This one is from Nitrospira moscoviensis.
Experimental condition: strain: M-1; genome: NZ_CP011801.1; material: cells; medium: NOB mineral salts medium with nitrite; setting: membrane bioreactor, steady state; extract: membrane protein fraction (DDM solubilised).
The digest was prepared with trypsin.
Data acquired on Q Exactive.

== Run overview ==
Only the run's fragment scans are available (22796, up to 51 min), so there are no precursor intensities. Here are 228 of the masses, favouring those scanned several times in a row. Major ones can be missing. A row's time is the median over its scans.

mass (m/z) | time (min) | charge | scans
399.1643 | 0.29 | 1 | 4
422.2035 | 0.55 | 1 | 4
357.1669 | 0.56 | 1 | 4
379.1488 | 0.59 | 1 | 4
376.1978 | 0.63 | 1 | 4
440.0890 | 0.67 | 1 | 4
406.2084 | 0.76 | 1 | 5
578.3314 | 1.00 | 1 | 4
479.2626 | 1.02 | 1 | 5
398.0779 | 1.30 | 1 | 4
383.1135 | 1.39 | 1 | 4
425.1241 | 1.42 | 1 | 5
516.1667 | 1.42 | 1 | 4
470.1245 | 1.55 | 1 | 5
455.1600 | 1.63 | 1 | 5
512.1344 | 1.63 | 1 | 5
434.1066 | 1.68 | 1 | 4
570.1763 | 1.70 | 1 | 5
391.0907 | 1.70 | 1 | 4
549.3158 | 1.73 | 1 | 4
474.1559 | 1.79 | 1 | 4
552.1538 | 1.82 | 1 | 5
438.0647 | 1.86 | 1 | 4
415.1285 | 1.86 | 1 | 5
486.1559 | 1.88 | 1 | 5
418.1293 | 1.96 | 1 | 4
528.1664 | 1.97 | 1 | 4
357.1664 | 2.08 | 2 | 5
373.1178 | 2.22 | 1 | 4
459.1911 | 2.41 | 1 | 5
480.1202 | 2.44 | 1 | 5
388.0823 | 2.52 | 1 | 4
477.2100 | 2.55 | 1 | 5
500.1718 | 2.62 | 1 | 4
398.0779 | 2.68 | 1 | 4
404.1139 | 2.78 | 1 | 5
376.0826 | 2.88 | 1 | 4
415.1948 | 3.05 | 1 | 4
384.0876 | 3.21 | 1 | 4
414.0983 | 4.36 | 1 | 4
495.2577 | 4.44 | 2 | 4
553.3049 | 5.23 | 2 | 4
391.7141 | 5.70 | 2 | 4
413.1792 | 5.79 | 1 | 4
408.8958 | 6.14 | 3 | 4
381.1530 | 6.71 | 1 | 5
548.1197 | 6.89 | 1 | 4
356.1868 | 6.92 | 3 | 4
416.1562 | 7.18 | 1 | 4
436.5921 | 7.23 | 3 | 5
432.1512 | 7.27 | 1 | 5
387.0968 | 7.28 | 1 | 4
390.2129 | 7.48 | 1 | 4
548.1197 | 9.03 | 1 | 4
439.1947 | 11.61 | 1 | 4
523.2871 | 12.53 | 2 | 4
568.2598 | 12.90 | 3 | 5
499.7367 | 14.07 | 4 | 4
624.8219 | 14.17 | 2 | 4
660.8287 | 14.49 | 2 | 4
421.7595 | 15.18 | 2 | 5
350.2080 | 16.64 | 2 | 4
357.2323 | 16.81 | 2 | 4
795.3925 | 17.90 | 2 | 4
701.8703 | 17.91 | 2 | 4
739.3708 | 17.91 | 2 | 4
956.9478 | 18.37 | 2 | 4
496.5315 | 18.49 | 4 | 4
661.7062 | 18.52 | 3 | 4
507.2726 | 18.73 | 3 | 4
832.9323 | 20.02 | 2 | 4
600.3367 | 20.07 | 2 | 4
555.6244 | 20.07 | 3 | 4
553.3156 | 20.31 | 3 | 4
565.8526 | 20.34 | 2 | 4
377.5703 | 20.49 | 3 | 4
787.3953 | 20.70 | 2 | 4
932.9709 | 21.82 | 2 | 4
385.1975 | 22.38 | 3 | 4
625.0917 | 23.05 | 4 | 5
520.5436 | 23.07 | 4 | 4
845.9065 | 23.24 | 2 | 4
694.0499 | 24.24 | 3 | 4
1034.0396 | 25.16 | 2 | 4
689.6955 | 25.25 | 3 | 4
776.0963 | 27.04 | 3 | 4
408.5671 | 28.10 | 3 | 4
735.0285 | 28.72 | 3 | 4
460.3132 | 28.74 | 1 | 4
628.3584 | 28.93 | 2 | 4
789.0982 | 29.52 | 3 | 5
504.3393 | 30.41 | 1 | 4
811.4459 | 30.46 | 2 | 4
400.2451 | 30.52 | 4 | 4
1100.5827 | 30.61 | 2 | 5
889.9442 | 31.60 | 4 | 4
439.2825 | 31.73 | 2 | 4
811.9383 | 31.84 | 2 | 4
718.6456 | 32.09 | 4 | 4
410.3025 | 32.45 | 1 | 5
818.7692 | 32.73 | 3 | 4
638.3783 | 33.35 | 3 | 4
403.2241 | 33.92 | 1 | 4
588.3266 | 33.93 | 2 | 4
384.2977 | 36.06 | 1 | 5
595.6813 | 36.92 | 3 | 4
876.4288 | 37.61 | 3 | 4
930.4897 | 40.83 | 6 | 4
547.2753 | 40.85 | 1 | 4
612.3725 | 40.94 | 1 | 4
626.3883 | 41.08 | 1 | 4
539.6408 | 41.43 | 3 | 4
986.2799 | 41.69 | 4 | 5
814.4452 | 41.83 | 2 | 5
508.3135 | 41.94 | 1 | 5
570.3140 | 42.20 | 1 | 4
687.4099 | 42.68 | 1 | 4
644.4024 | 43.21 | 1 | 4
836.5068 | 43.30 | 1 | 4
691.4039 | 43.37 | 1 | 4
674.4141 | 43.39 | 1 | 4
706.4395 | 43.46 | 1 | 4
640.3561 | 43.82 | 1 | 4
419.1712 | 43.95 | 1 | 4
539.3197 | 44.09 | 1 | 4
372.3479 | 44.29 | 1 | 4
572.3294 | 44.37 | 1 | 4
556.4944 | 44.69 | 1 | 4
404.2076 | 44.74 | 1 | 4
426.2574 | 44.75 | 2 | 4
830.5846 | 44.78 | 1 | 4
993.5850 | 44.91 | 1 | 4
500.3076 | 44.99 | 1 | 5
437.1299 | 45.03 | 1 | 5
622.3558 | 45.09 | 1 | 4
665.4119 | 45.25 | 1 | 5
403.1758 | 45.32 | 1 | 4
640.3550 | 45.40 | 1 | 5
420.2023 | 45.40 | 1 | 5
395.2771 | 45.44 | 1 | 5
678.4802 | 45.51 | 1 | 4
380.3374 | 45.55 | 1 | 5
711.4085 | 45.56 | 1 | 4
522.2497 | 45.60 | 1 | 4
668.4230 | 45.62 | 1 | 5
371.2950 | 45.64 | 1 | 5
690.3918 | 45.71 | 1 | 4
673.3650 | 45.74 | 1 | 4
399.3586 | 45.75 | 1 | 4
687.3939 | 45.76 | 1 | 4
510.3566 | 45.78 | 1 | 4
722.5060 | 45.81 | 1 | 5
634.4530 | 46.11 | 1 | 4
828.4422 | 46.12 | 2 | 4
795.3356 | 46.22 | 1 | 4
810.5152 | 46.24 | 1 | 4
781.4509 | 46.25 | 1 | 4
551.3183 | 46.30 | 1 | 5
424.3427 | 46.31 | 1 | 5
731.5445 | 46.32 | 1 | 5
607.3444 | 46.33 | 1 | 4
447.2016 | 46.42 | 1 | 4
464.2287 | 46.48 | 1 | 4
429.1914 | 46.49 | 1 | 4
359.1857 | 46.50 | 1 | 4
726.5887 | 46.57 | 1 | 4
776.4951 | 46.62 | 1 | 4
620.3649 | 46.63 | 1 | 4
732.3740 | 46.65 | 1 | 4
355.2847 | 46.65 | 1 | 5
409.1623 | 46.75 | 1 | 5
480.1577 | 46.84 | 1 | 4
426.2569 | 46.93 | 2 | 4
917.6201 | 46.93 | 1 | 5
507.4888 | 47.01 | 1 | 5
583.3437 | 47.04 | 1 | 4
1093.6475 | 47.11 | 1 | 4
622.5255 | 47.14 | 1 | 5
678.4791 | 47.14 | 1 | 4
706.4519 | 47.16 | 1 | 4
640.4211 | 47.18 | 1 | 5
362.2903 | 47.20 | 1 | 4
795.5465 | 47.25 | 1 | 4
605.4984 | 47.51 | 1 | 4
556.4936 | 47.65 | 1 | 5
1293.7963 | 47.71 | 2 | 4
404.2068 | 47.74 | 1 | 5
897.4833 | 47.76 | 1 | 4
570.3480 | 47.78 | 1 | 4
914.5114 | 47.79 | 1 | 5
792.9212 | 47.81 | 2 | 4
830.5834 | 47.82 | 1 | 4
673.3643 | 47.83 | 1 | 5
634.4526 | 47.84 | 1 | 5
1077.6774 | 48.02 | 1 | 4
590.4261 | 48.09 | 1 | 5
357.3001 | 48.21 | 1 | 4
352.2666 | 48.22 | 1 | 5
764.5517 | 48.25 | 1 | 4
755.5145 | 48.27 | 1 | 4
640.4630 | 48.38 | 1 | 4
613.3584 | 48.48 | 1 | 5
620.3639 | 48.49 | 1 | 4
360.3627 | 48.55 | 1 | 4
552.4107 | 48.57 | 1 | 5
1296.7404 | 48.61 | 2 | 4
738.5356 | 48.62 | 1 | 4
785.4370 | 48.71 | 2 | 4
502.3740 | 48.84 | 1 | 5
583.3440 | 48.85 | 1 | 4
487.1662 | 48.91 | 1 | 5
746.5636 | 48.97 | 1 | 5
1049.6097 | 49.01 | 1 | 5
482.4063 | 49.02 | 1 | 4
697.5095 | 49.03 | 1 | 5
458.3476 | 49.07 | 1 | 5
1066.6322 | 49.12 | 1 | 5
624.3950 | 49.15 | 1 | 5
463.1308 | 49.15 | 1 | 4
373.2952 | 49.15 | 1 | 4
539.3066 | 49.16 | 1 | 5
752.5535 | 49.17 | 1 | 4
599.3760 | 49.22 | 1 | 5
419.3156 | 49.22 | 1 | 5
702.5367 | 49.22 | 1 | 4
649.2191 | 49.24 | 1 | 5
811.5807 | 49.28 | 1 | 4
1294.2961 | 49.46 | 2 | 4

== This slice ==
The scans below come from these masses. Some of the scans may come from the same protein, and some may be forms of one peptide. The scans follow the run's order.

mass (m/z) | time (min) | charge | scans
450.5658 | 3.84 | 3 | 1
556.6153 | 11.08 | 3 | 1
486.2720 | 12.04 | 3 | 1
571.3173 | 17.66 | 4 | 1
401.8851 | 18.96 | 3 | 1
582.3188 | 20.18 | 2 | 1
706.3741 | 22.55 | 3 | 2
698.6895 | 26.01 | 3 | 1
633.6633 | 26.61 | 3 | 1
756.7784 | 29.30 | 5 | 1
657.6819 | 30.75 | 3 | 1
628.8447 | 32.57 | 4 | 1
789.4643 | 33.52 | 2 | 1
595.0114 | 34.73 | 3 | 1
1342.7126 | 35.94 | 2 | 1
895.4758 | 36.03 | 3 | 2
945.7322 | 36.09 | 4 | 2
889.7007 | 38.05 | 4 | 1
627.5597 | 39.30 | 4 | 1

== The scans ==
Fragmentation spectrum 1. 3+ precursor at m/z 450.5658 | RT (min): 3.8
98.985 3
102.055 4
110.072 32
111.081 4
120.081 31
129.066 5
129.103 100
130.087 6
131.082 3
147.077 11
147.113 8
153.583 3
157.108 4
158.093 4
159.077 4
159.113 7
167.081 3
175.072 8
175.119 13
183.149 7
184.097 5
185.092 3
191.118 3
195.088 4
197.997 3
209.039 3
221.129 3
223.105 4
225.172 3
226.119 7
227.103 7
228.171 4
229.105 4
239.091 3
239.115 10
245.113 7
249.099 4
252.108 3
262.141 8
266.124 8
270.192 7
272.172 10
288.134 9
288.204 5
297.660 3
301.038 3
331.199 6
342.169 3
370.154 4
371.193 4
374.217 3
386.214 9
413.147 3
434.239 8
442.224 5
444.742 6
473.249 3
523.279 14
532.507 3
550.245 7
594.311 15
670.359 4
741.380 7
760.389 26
Marked peaks: -
Suggested sequence: not identified

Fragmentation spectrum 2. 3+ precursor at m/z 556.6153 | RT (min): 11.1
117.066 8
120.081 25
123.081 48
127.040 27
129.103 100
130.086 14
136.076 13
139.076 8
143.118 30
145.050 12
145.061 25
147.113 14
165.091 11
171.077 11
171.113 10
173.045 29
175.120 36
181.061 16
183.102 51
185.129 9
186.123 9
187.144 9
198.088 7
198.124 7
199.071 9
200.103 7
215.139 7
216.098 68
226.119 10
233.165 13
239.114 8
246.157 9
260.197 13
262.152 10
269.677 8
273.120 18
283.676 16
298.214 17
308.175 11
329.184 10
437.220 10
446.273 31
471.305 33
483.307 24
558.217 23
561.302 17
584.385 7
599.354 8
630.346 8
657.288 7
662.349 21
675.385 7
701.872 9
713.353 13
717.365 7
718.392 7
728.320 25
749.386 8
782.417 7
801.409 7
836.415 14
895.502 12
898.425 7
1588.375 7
Marked peaks: -
Suggested sequence: no peptide assigned

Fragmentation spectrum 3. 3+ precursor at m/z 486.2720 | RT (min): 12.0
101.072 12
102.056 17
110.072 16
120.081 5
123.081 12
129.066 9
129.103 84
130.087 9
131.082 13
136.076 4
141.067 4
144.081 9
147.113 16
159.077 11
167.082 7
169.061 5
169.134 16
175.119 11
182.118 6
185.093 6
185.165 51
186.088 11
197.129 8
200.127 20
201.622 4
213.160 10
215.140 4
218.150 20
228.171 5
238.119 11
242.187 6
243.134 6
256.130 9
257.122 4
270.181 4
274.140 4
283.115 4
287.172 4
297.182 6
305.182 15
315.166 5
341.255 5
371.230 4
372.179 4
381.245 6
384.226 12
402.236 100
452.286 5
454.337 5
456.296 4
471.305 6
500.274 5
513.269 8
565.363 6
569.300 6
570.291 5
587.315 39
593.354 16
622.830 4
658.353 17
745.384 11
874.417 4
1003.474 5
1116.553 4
Marked peaks: y1 +K = 147.11; y2 +A = 218.15; y3 +S = 305.18; y4 +P = 402.24; y4++ = 201.62; y6 +GQ = 587.32; y7 +A = 658.35; y8 +S = 745.38; y10 +EE = 1003.47; y11 +L = 1116.55; y12++ +K = 622.83; b2 +LV = 213.16; b3 +K = 341.26; b4 +L = 454.34; y1-H2O = 129.10; y1-NH3 = 130.09; y3-H2O = 287.17; y4-H2O = 384.23; y5-NH3 = 513.27; y6-H2O = 569.30; y6-NH3 = 570.29; a2 = 185.17; int. AG = 129.07; int. SA-CO = 131.08; int. SA-H2O = 141.07; int. SA = 159.08; int. PS-H2O = 167.08; int. PS = 185.09; int. GQ = 186.09; int. LE-CO = 215.14; int. VK = 228.17; int. PSA-H2O = 238.12; int. KL = 242.19; int. LE = 243.13; int. PSA = 256.13; int. AGQ = 257.12; int. KLE = 371.23; int. LEE = 372.18; int. KLEE = 500.27; immonium Q = 101.07; immonium E = 102.06
Suggested sequence: LVKLEESAGQPSAK, probability 99%
Protein: Putative Tol-Pal system protein YbgF (NITMOv2_3693, A0A0K2GGJ8)

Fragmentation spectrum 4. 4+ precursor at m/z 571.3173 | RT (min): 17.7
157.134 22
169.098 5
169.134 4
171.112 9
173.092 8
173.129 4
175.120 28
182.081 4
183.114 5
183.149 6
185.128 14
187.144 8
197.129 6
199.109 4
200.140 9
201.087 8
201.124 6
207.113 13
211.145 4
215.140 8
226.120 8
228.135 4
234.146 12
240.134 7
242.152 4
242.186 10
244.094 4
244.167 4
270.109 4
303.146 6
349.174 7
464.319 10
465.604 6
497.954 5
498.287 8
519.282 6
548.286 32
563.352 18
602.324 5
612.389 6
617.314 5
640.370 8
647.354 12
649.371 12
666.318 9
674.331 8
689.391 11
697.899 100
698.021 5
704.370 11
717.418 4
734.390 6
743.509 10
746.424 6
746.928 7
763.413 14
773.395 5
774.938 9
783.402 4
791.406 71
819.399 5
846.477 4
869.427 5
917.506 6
Marked peaks: y1 +R = 175.12; y5 = 612.39; y9++ = 563.35; y11++ +GD = 649.37; y12++ +P = 697.90; y12+++ = 465.60; y13++ +P = 746.42; y13+++ = 497.95; y14++ +G = 774.94; b4 = 548.29; b5 +V = 647.35; b6 +S = 734.39; b7 +G = 791.41; y11-H2O++ = 640.37; y12-NH3++ = 689.39; b2-NH3 = 303.15; b7-H2O = 773.40; a7 = 763.41; int. PV-CO = 169.13; int. PV = 197.13; int. LQ = 242.15; int. DQ = 244.09; int. PGD = 270.11; y13+++ iso1 = 498.29; y13++ iso1 = 746.93
Suggested sequence: YRLDVSGPPGDQTKRPVLQR, probability 90%
Protein: Outer membrane lipoprotein-sorting protein (NITMOv2_1466, A0A0K2GAB4)

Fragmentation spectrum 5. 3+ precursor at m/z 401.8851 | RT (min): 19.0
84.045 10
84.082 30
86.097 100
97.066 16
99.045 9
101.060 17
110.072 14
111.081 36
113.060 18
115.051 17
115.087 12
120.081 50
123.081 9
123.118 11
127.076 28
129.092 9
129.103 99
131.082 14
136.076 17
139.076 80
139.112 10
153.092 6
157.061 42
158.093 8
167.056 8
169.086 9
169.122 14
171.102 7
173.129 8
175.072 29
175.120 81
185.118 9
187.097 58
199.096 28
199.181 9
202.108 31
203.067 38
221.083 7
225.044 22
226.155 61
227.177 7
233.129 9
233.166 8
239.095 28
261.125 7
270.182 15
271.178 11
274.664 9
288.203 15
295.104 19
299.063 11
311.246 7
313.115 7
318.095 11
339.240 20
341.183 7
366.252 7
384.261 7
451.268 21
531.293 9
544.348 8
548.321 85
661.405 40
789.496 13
Marked peaks: y1 +R = 175.12; y2 +L = 288.20; y3 +Y = 451.27; y4 +P = 548.32; y4++ = 274.66; y5 +L = 661.41; y6 +K = 789.50; b2 +SD = 203.07; b3 +D = 318.10; y1-NH3 = 158.09; y2-NH3 = 271.18; y4-NH3 = 531.29; a2 = 175.07; int. PKL = 339.24; int. DPK = 341.18; immonium K-NH3 = 84.08; immonium L/I = 86.10; immonium Y = 136.08
Suggested sequence: SDDPKLPYLR, probability 99%
Protein: DUF3209 domain-containing protein (NITMOv2_1591, A0A0K2GAP3)

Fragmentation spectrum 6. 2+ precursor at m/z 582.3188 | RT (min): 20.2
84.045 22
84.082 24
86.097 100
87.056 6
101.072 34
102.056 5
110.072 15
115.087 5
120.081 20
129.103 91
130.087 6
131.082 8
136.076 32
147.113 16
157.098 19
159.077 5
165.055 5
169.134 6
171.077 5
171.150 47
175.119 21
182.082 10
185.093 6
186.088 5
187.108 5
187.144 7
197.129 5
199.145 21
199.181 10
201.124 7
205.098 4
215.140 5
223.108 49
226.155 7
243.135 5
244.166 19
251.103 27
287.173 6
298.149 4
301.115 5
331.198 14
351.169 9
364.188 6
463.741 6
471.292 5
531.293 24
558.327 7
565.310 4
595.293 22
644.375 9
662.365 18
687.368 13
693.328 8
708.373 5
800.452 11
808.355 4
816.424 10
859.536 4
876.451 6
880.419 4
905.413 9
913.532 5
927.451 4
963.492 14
Marked peaks: y1 +K = 147.11; y2 +P = 244.17; y3 +S = 331.20; y6 +AGV = 558.33; y7 +E = 687.37; y8 +I = 800.45; y9 +L = 913.53; b2 +SY = 251.10; b3 +L = 364.19; y1-H2O = 129.10; y1-NH3 = 130.09; y2-H2O = 226.16; a2 = 223.11; immonium E-H2O = 84.05; immonium K-NH3 = 84.08; immonium L/I = 86.10; immonium E = 102.06; immonium Y = 136.08
Suggested sequence: SYLIEAGVSPK, probability 99%
Protein: Peptidoglycan-associated lipoprotein (pal, A0A0K2G7A7)
Further peaks fit a co-eluting peptide: GVQGDLPFGM(ox)K (2+), giving b2 = 157.10; y3 = 351.17; y5 = 595.29; y6 = 708.37; y8 = 880.42

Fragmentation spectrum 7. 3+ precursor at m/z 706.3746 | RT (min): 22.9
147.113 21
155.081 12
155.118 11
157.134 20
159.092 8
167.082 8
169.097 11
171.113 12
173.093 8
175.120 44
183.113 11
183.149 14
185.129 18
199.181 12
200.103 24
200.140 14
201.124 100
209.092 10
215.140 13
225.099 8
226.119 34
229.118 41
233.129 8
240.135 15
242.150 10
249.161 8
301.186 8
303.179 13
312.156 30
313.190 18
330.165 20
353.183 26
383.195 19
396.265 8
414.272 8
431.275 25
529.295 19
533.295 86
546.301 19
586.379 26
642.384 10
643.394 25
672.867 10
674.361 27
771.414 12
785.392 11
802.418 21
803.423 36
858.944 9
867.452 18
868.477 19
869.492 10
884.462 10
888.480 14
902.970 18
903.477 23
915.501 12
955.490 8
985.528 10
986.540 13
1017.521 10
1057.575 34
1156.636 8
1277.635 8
Marked peaks: y1 +R = 175.12; y5 = 586.38; y13++ = 672.87; y16++ +GGF = 803.42; y17++ +Q = 867.45; y18++ +A = 902.97; b2 +LA = 185.13; b3 +Q = 313.19; y7-NH3 = 771.41; y9-NH3 = 955.49; y17-NH3++ = 858.94; a2 = 157.13; y18++ iso1 = 903.48
Suggested sequence: LAQAQGGFATSLSPSDVGVRR, probability 90%
Protein: Peptidoglycan-associated lipoprotein (pal, A0A0K2G7A7)

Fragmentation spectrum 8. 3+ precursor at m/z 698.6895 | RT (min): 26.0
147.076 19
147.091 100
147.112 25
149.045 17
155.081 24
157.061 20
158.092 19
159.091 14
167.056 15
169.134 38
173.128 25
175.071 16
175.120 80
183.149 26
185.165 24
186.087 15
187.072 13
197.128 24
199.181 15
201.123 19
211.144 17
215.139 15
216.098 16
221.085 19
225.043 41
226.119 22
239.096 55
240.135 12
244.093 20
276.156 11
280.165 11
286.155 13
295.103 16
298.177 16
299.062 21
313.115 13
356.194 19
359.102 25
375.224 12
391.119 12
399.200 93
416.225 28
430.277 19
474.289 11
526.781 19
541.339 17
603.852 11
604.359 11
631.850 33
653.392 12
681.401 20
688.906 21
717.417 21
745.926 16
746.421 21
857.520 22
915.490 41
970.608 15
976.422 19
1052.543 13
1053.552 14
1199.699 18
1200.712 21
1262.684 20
Marked peaks: y1 +R = 175.12; y4 +AAL = 430.28; y9 = 915.49; y10 +H = 1052.54; y10++ = 526.78; y12 +PL = 1262.68; y12++ = 631.85; b2 +SS = 175.07; y1-NH3 = 158.09; b2-H2O = 157.06; b3-H2O = 244.09; a2 = 147.08; int. SPL-H2O = 280.17; int. SPL = 298.18; y10 iso1 = 1053.55
Suggested sequence: SSSSGESPLPLHGLEADAALR, probability 90%
Protein: DNA-binding protein Fis / transcriptional regulator, Fis family (NITMOv2_0458, A0A0K2G7P6)

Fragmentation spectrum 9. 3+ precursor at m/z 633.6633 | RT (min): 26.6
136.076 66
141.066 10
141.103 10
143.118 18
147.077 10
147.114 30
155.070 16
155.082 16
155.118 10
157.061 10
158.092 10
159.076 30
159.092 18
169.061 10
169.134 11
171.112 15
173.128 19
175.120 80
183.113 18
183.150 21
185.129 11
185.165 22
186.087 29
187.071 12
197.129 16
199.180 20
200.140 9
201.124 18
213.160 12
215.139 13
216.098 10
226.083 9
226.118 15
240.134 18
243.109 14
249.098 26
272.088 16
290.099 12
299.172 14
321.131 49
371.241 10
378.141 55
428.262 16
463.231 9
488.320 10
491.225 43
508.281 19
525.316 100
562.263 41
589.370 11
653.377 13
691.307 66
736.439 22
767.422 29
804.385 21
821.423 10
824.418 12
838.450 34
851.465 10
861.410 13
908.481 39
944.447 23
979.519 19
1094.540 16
Marked peaks: y1 +R = 175.12; y3 +PV = 371.24; y4 +G = 428.26; y5 +P = 525.32; y6 +Q = 653.38; y7 +N = 767.42; y8 +A = 838.45; b2 +(pyro)-QH = 249.10; b3 +E = 378.14; b4 +L = 491.23; b5 +A = 562.26; b6 +E = 691.31; b7 +L = 804.39; b8 +G = 861.41; y1-NH3 = 158.09; y8-NH3 = 821.42; b9-H2O = 944.45; a4 = 463.23; int. GT-H2O = 141.07; int. LG-CO = 143.12; int. PG = 155.08; int. GT = 159.08; int. PV-CO = 169.13; int. LG = 171.11; int. TV-CO = 173.13; int. TV-H2O = 183.11; int. LA = 185.13; int. AN = 186.09; int. PV = 197.13; int. TV = 201.12; int. QP = 226.12; int. NQ = 243.11
Suggested sequence: (pyro)-QHELAELGTVANQPGPVR, probability 99%
Protein: DUF3209 domain-containing protein (NITMOv2_1591, A0A0K2GAP3)

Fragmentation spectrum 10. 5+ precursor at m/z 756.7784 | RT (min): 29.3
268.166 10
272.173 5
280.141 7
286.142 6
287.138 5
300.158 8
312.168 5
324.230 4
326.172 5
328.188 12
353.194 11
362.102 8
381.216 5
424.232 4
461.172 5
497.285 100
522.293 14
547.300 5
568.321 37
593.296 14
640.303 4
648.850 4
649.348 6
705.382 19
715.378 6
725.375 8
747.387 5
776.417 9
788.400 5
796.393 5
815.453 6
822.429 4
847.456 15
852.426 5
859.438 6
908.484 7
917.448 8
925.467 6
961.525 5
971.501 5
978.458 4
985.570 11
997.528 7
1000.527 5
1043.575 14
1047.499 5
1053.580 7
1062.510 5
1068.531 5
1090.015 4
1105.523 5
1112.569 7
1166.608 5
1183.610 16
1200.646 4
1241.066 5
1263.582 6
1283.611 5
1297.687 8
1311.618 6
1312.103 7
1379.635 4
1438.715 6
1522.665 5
Marked peaks: y5 = 497.29; y6 +A = 568.32; y7 +H = 705.38; y7++ = 353.19; y8 +A = 776.42; y9 +A = 847.46; y9++ = 424.23; y11 +PV = 1043.58; y11++ = 522.29; y23+++ = 796.39; y3-NH3 = 312.17; int. PVA = 268.17; int. AAH = 280.14; int. GEV = 286.14; int. VEA = 300.16; int. PID = 326.17; int. PVAAHA = 547.30
Suggested sequence: LGSN(deam)GEVEATIRYEDFRPIDDGAVEPVAAHAPAPGR picked at isotope +2, probability 60%
Protein: Outer membrane lipoprotein-sorting protein (NITMOv2_1466, A0A0K2GAB4), if the peptide is right

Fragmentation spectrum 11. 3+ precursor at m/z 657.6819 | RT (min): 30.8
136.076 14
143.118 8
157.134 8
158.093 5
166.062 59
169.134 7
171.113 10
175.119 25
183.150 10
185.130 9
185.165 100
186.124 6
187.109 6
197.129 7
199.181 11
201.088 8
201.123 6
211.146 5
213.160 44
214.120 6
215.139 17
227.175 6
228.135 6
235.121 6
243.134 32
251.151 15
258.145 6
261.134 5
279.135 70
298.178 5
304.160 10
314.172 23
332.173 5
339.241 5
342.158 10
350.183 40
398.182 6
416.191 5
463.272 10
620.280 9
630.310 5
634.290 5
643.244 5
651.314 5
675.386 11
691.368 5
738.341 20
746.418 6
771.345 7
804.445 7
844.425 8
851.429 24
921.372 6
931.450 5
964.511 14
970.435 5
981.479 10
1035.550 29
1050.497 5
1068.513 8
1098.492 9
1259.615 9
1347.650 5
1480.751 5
Marked peaks: y2 +PY = 279.14; y3 +H = 416.19; y5 +GF = 620.28; y8 +DAD = 921.37; y11 +PLK = 1259.62; y11++ = 630.31; b2 +VI = 213.16; y3-H2O = 398.18; a2 = 185.17; int. AVS = 258.15; int. SPL = 298.18; int. LEA = 314.17; int. PLK = 339.24; int. GFH = 342.16; immonium Y = 136.08
Suggested sequence: VILEAVSPLKDADGFHPY, probability 85%
Protein: Bifunctional protein FolD (folD, A0A0K2G8C4)

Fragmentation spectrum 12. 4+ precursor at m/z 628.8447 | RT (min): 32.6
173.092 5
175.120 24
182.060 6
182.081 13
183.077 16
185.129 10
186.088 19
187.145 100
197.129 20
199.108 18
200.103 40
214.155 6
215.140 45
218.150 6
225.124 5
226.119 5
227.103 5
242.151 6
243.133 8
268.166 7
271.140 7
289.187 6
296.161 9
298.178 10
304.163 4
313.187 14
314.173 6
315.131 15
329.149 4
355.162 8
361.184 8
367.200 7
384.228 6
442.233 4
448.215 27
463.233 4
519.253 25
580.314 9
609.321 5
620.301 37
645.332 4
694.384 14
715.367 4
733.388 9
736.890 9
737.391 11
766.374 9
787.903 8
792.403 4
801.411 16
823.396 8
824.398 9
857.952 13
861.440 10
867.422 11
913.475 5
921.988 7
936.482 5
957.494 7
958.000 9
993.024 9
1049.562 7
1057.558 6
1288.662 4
Marked peaks: y2 +AK = 218.15; y3 +A = 289.19; y10++ = 580.31; y11 +E = 1288.66; y13++ +AI = 736.89; y14++ +E = 801.41; y15++ +L = 857.95; y16++ +Q = 921.99; y17++ +A = 957.49; y18++ +A = 993.02; y19++ +L = 1049.56; b2 +TL = 215.14; y14-H2O++ = 792.40; y16-NH3++ = 913.48; b2-H2O = 197.13; b3-H2O = 268.17; a2 = 187.15; int. AAQ = 271.14; int. LEA-H2O = 296.16; int. LAQ = 313.19; int. LEA = 314.17; int. AQLA = 384.23; int. AQLE = 442.23; y13++ iso1 = 737.39; y17++ iso1 = 958.00
Suggested sequence: TLAQLAAQLEAIEKQRAEEEAAK picked at isotope +1, probability 99%
Protein: Uncharacterized protein (NITMOv2_0736, A0A0K2G984)

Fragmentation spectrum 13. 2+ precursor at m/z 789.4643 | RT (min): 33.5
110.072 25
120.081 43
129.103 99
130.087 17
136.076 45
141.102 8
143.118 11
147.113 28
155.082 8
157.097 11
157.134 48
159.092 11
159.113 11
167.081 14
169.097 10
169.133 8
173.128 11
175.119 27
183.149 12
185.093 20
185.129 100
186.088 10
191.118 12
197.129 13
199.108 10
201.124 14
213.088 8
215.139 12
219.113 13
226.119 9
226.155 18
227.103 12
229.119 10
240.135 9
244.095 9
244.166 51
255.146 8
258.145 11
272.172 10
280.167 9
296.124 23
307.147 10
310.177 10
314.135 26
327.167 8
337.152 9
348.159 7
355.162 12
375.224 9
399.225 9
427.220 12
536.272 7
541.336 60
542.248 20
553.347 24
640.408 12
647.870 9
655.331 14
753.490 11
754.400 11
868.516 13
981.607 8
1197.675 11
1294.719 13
Marked peaks: y1 +K = 147.11; y2 +P = 244.17; y5 +PSL = 541.34; y6 +V = 640.41; y7 +I = 753.49; y8 +D = 868.52; y9 +I = 981.61; y11 +SE = 1197.68; y12 +P = 1294.72; y12++ = 647.87; b2 +IA = 185.13; y1-H2O = 129.10; y1-NH3 = 130.09; y2-H2O = 226.16; a2 = 157.13; int. PSE-H2O = 296.12; int. PSE = 314.14; int. PSEI = 427.22; int. PSEID = 542.25; int. PSEIDI = 655.33
Suggested sequence: IAVPSEIDIVPSLPK, probability 99%
Protein: Acetate--CoA ligase (acsA, A0A0K2GF43)

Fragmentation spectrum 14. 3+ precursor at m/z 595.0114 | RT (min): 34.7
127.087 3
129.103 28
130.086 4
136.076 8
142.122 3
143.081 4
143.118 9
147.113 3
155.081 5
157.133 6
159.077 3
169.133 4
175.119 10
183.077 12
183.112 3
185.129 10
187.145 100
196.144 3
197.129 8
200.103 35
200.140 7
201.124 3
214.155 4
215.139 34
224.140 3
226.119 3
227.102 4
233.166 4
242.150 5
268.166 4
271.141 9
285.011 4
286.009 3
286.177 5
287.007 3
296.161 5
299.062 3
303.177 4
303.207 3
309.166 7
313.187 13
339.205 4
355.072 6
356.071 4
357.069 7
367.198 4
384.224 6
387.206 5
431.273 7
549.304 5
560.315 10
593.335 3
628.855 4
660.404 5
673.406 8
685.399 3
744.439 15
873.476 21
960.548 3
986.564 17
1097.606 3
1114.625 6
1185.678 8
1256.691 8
Marked peaks: y1 +R = 175.12; y2 +Q = 303.18; y3 +K = 431.27; y4 +E = 560.32; y5 +I = 673.41; y6 +A = 744.44; y7 +E = 873.48; y8 +L = 986.56; y9 +Q = 1114.63; y10 +A = 1185.68; y10++ = 593.34; y11 +A = 1256.69; y11++ = 628.86; y12++ +L = 685.40; b2 +TL = 215.14; b3 +A = 286.18; y9-NH3 = 1097.61; y9-NH3++ = 549.30; b2-H2O = 197.13; b3-H2O = 268.17; a2 = 187.15; int. AA = 143.08; int. LA-CO = 157.13; int. LA = 185.13; int. AQ = 200.10; int. QL-CO = 214.16; int. QL = 242.15; int. AAQ = 271.14; int. LAQ = 313.19; int. AQLA = 384.22
Suggested sequence: TLAQLAAQLEAIEKQR, probability 99%
Protein: Uncharacterized protein (NITMOv2_0736, A0A0K2G984)

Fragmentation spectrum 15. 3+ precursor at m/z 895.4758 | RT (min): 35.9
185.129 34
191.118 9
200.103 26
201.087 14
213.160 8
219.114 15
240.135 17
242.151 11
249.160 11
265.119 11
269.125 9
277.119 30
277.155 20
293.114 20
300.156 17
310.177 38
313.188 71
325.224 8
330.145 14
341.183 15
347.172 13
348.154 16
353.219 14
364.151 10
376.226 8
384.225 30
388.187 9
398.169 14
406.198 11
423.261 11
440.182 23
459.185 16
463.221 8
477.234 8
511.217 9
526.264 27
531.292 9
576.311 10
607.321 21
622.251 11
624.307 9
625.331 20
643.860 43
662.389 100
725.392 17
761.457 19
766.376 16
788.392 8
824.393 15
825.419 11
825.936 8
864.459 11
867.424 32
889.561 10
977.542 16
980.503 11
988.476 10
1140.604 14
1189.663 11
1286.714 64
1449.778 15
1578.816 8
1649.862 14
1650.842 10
Marked peaks: y2 +YK = 310.18; y3 +L = 423.26; y6 +PAA = 662.39; y7 +V = 761.46; y8 +K = 889.56; y11 +GNE = 1189.66; y12 +P = 1286.71; y12++ = 643.86; y13 +Y = 1449.78; y13++ = 725.39; y14 +E = 1578.82; y15 +A = 1649.86; b2 +AI = 185.13; b3 +Q = 313.19; b4 +A = 384.23; b5 +F = 531.29; int. AF-CO = 191.12; int. QA = 200.10; int. AE = 201.09; int. LV = 213.16; int. AF = 219.11; int. PAA = 240.14; int. IQ = 242.15; int. YL-CO = 249.16; int. EY-CO = 265.12; int. PGN = 269.13; int. FE = 277.12; int. YL = 277.16; int. EY = 293.11; int. VAE = 300.16; int. KVP = 325.22; int. AFE-H2O = 330.15; int. QAF = 347.17; int. AFE = 348.15; int. PAAL = 353.22; int. AEY = 364.15; int. YLV = 376.23; int. EYL-H2O = 388.19; int. PGNE = 398.17; int. EYL = 406.20; int. FEY = 440.18; int. VAEY = 463.22; int. AFEY = 511.22; int. PGNEK = 526.26; int. PGNEKV = 625.33
Suggested sequence: AIQAFEYLVAEYPGNEKVPAALYK, probability 99%
Protein: Putative Tol-Pal system protein YbgF (NITMOv2_3693, A0A0K2GGJ8)

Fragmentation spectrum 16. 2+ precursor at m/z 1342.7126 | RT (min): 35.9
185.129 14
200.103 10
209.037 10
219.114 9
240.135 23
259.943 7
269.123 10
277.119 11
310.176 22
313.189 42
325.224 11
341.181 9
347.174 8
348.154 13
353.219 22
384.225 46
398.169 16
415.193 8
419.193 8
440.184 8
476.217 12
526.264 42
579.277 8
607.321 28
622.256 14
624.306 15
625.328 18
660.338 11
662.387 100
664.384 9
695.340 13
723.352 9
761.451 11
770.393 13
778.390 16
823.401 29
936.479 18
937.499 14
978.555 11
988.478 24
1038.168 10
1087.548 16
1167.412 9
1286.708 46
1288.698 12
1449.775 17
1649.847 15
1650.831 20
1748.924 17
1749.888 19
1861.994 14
Same neutral mass as scan 15, at another charge and at about the same time. The peaks in common include scan 15's b3, b4, y2, y6, y7, y12, y13 and y15.
Marked peaks: y2 +YK = 310.18; y6 = 662.39; y7 +V = 761.45; y12 = 1286.71; y13 +Y = 1449.78; y15 +AE = 1649.85; y16 +V = 1748.92; y17 +L = 1861.99; b2 +AI = 185.13; b3 +Q = 313.19; b4 +A = 384.23; b6 +FE = 660.34; b7 +Y = 823.40; b8 +L = 936.48; b20-NH3++ = 1087.55; int. QA = 200.10; int. AF = 219.11; int. PAA = 240.14; int. PGN = 269.12; int. FE = 277.12; int. KVP = 325.22; int. QAF = 347.17; int. AFE = 348.15; int. PAAL = 353.22; int. PGNE = 398.17; int. FEY = 440.18; int. QAFE = 476.22; int. PGNEK = 526.26; int. PGNEKV = 625.33
Suggested sequence: AIQAFEYLVAEYPGNEKVPAALYK, probability 99%
Protein: Putative Tol-Pal system protein YbgF (NITMOv2_3693, A0A0K2GGJ8)

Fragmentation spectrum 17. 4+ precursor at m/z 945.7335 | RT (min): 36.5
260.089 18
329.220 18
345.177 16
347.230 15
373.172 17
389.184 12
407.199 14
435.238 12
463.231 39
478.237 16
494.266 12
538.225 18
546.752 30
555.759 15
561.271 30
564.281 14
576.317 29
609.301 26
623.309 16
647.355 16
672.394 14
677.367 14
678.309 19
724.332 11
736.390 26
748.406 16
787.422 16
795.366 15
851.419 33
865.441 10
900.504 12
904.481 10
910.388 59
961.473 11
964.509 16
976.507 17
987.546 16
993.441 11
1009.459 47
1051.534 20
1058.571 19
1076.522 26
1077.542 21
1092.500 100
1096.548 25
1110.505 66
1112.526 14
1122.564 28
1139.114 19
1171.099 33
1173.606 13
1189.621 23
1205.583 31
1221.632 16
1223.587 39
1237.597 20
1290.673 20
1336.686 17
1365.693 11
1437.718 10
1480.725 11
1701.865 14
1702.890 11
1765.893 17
Marked peaks: -
Suggested sequence: no reliable match

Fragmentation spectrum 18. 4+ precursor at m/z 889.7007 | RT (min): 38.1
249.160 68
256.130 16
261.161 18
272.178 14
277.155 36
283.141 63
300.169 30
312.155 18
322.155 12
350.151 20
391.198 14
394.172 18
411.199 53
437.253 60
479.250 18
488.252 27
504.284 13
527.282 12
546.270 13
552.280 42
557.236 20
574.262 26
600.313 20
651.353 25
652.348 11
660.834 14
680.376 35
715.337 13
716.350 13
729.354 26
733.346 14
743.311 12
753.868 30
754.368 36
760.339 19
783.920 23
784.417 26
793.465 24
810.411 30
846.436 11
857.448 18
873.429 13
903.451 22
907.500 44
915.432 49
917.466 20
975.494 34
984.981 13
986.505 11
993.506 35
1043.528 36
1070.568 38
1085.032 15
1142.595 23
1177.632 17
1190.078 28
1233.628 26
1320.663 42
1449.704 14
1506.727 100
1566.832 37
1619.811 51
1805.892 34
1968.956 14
Marked peaks: y3 +YVR = 437.25; y4 +D = 552.28; y5 +K = 680.38; y6 +L = 793.47; y7 +N = 907.50; y8 +Y = 1070.57; y9 +Y = 1233.63; y10 +S = 1320.66; y10++ = 660.83; y11 +E = 1449.70; y12 +G = 1506.73; y12++ = 753.87; y13 +L = 1619.81; y13++ = 810.41; y14 +W = 1805.89; y14++ = 903.45; y15 +Y = 1968.96; y15++ = 984.98; y19++ = 1190.08; b2 +FI = 261.16; b4 +KD = 504.28; b5 +F = 651.35; b9 = 993.51; b11 +LA = 1177.63; y11-H2O++ = 716.35; b9-H2O = 975.49; b9-H2O++ = 488.25; int. PGT = 256.13; int. APN = 283.14; int. YW-CO = 322.16; int. YW = 350.15; int. KDF = 391.20; int. PNAQ = 411.20; int. PGTSLA = 527.28; int. PNAQY = 574.26; int. PNAQYW = 760.34; y12++ iso1 = 754.37
Suggested sequence: FIKDFPGTSLAPNAQYWLGESYYNLKDYVR, probability 99%
Protein: Putative Tol-Pal system protein YbgF (NITMOv2_3693, A0A0K2GGJ8)

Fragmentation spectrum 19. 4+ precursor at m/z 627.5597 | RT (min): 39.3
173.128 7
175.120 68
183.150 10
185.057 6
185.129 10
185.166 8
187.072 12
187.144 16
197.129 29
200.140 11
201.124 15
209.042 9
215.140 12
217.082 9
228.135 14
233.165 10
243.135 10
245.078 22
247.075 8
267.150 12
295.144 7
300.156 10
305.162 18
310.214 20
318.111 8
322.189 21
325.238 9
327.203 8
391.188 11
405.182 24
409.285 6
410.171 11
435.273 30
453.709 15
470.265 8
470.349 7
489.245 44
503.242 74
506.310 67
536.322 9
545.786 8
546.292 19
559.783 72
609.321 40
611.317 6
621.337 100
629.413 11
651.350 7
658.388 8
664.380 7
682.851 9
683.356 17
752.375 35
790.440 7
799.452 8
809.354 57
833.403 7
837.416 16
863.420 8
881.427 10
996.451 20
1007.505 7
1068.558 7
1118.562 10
Marked peaks: y1 +R = 175.12; y2 +F = 322.19; y3 +L = 435.27; y4 +A = 506.31; y5 +D = 621.34; y6 +M = 752.38; y7 +E = 881.43; y8 +D = 996.45; b7 = 809.35; b7++ = 405.18; b8++ +P = 453.71; b9++ +V = 503.24; b10 +I = 1118.56; b10++ = 559.78; b11++ +V = 609.32; b12++ +F = 682.85; y2-NH3 = 305.16; y7-H2O = 863.42; int. AL = 185.13; int. EG = 187.07; int. PV = 197.13; int. DE-CO = 217.08; int. DE = 245.08; int. MD = 247.08; int. FF-CO = 267.15; int. FF = 295.14; int. DAL = 300.16; int. PVI = 310.21; int. MDA = 318.11; int. PVIV = 409.29; int. FFD = 410.17
Suggested sequence: ERAEEGHPVIVFFDEMDALFR, probability 99%
Protein: Proteasome-associated ATPase (arc, A0A0K2GG68)

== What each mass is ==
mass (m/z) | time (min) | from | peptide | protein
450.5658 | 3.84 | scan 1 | not assigned | -
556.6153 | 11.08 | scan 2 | not assigned | -
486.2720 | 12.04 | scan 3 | LVKLEESAGQPSAK | Putative Tol-Pal system protein YbgF (A0A0K2GGJ8)
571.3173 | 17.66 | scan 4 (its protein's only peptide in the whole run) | YRLDVSGPPGDQTKRPVLQR | Outer membrane lipoprotein-sorting protein (A0A0K2GAB4) (rests on one peptide)
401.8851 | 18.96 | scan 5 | SDDPKLPYLR | DUF3209 domain-containing protein (A0A0K2GAP3)
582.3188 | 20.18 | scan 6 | SYLIEAGVSPK | pal
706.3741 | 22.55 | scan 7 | LAQAQGGFATSLSPSDVGVRR | pal
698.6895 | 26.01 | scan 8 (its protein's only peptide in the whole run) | SSSSGESPLPLHGLEADAALR | DNA-binding protein Fis / transcriptional regulator, Fis family (A0A0K2G7P6) (rests on one peptide)
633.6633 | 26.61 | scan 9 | (pyro)-QHELAELGTVANQPGPVR | DUF3209 domain-containing protein (A0A0K2GAP3)
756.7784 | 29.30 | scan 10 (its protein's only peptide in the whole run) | LGSN(deam)GEVEATIRYEDFRPIDDGAVEPVAAHAPAPGR picked at isotope +2 (uncertain) | Outer membrane lipoprotein-sorting protein (A0A0K2GAB4), if the peptide is right (rests on one peptide)
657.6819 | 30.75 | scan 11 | VILEAVSPLKDADGFHPY | folD
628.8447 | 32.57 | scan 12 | TLAQLAAQLEAIEKQRAEEEAAK picked at isotope +1 | Uncharacterized protein (A0A0K2G984)
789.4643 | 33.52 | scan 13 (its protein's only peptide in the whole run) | IAVPSEIDIVPSLPK | acsA (rests on one peptide)
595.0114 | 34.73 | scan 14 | TLAQLAAQLEAIEKQR | Uncharacterized protein (A0A0K2G984)
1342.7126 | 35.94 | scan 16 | AIQAFEYLVAEYPGNEKVPAALYK | Putative Tol-Pal system protein YbgF (A0A0K2GGJ8)
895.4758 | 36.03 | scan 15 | AIQAFEYLVAEYPGNEKVPAALYK | Putative Tol-Pal system protein YbgF (A0A0K2GGJ8)
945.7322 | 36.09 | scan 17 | not assigned | -
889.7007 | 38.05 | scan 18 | FIKDFPGTSLAPNAQYWLGESYYNLKDYVR | Putative Tol-Pal system protein YbgF (A0A0K2GGJ8)
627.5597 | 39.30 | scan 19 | ERAEEGHPVIVFFDEMDALFR | arc

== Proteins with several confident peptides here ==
- Scans 3, 15, 16 and 18: 3 peptides of Putative Tol-Pal system protein YbgF (NITMOv2_3693, A0A0K2GGJ8). These scans cover residues 91-104 and 164-217 of its 259 residues.
- Scans 5 and 9: 2 peptides of DUF3209 domain-containing protein (NITMOv2_1591, A0A0K2GAP3). These scans cover residues 26-43 and 74-83 of its 124 residues.
- Scans 6 and 7: 2 peptides of Peptidoglycan-associated lipoprotein (pal, A0A0K2G7A7). These scans cover residues 87-107 and 186-196 of its 232 residues.
- Scans 12 and 14: 2 peptides of Uncharacterized protein (NITMOv2_0736, A0A0K2G984). These scans cover residues 284-306 of its 323 residues.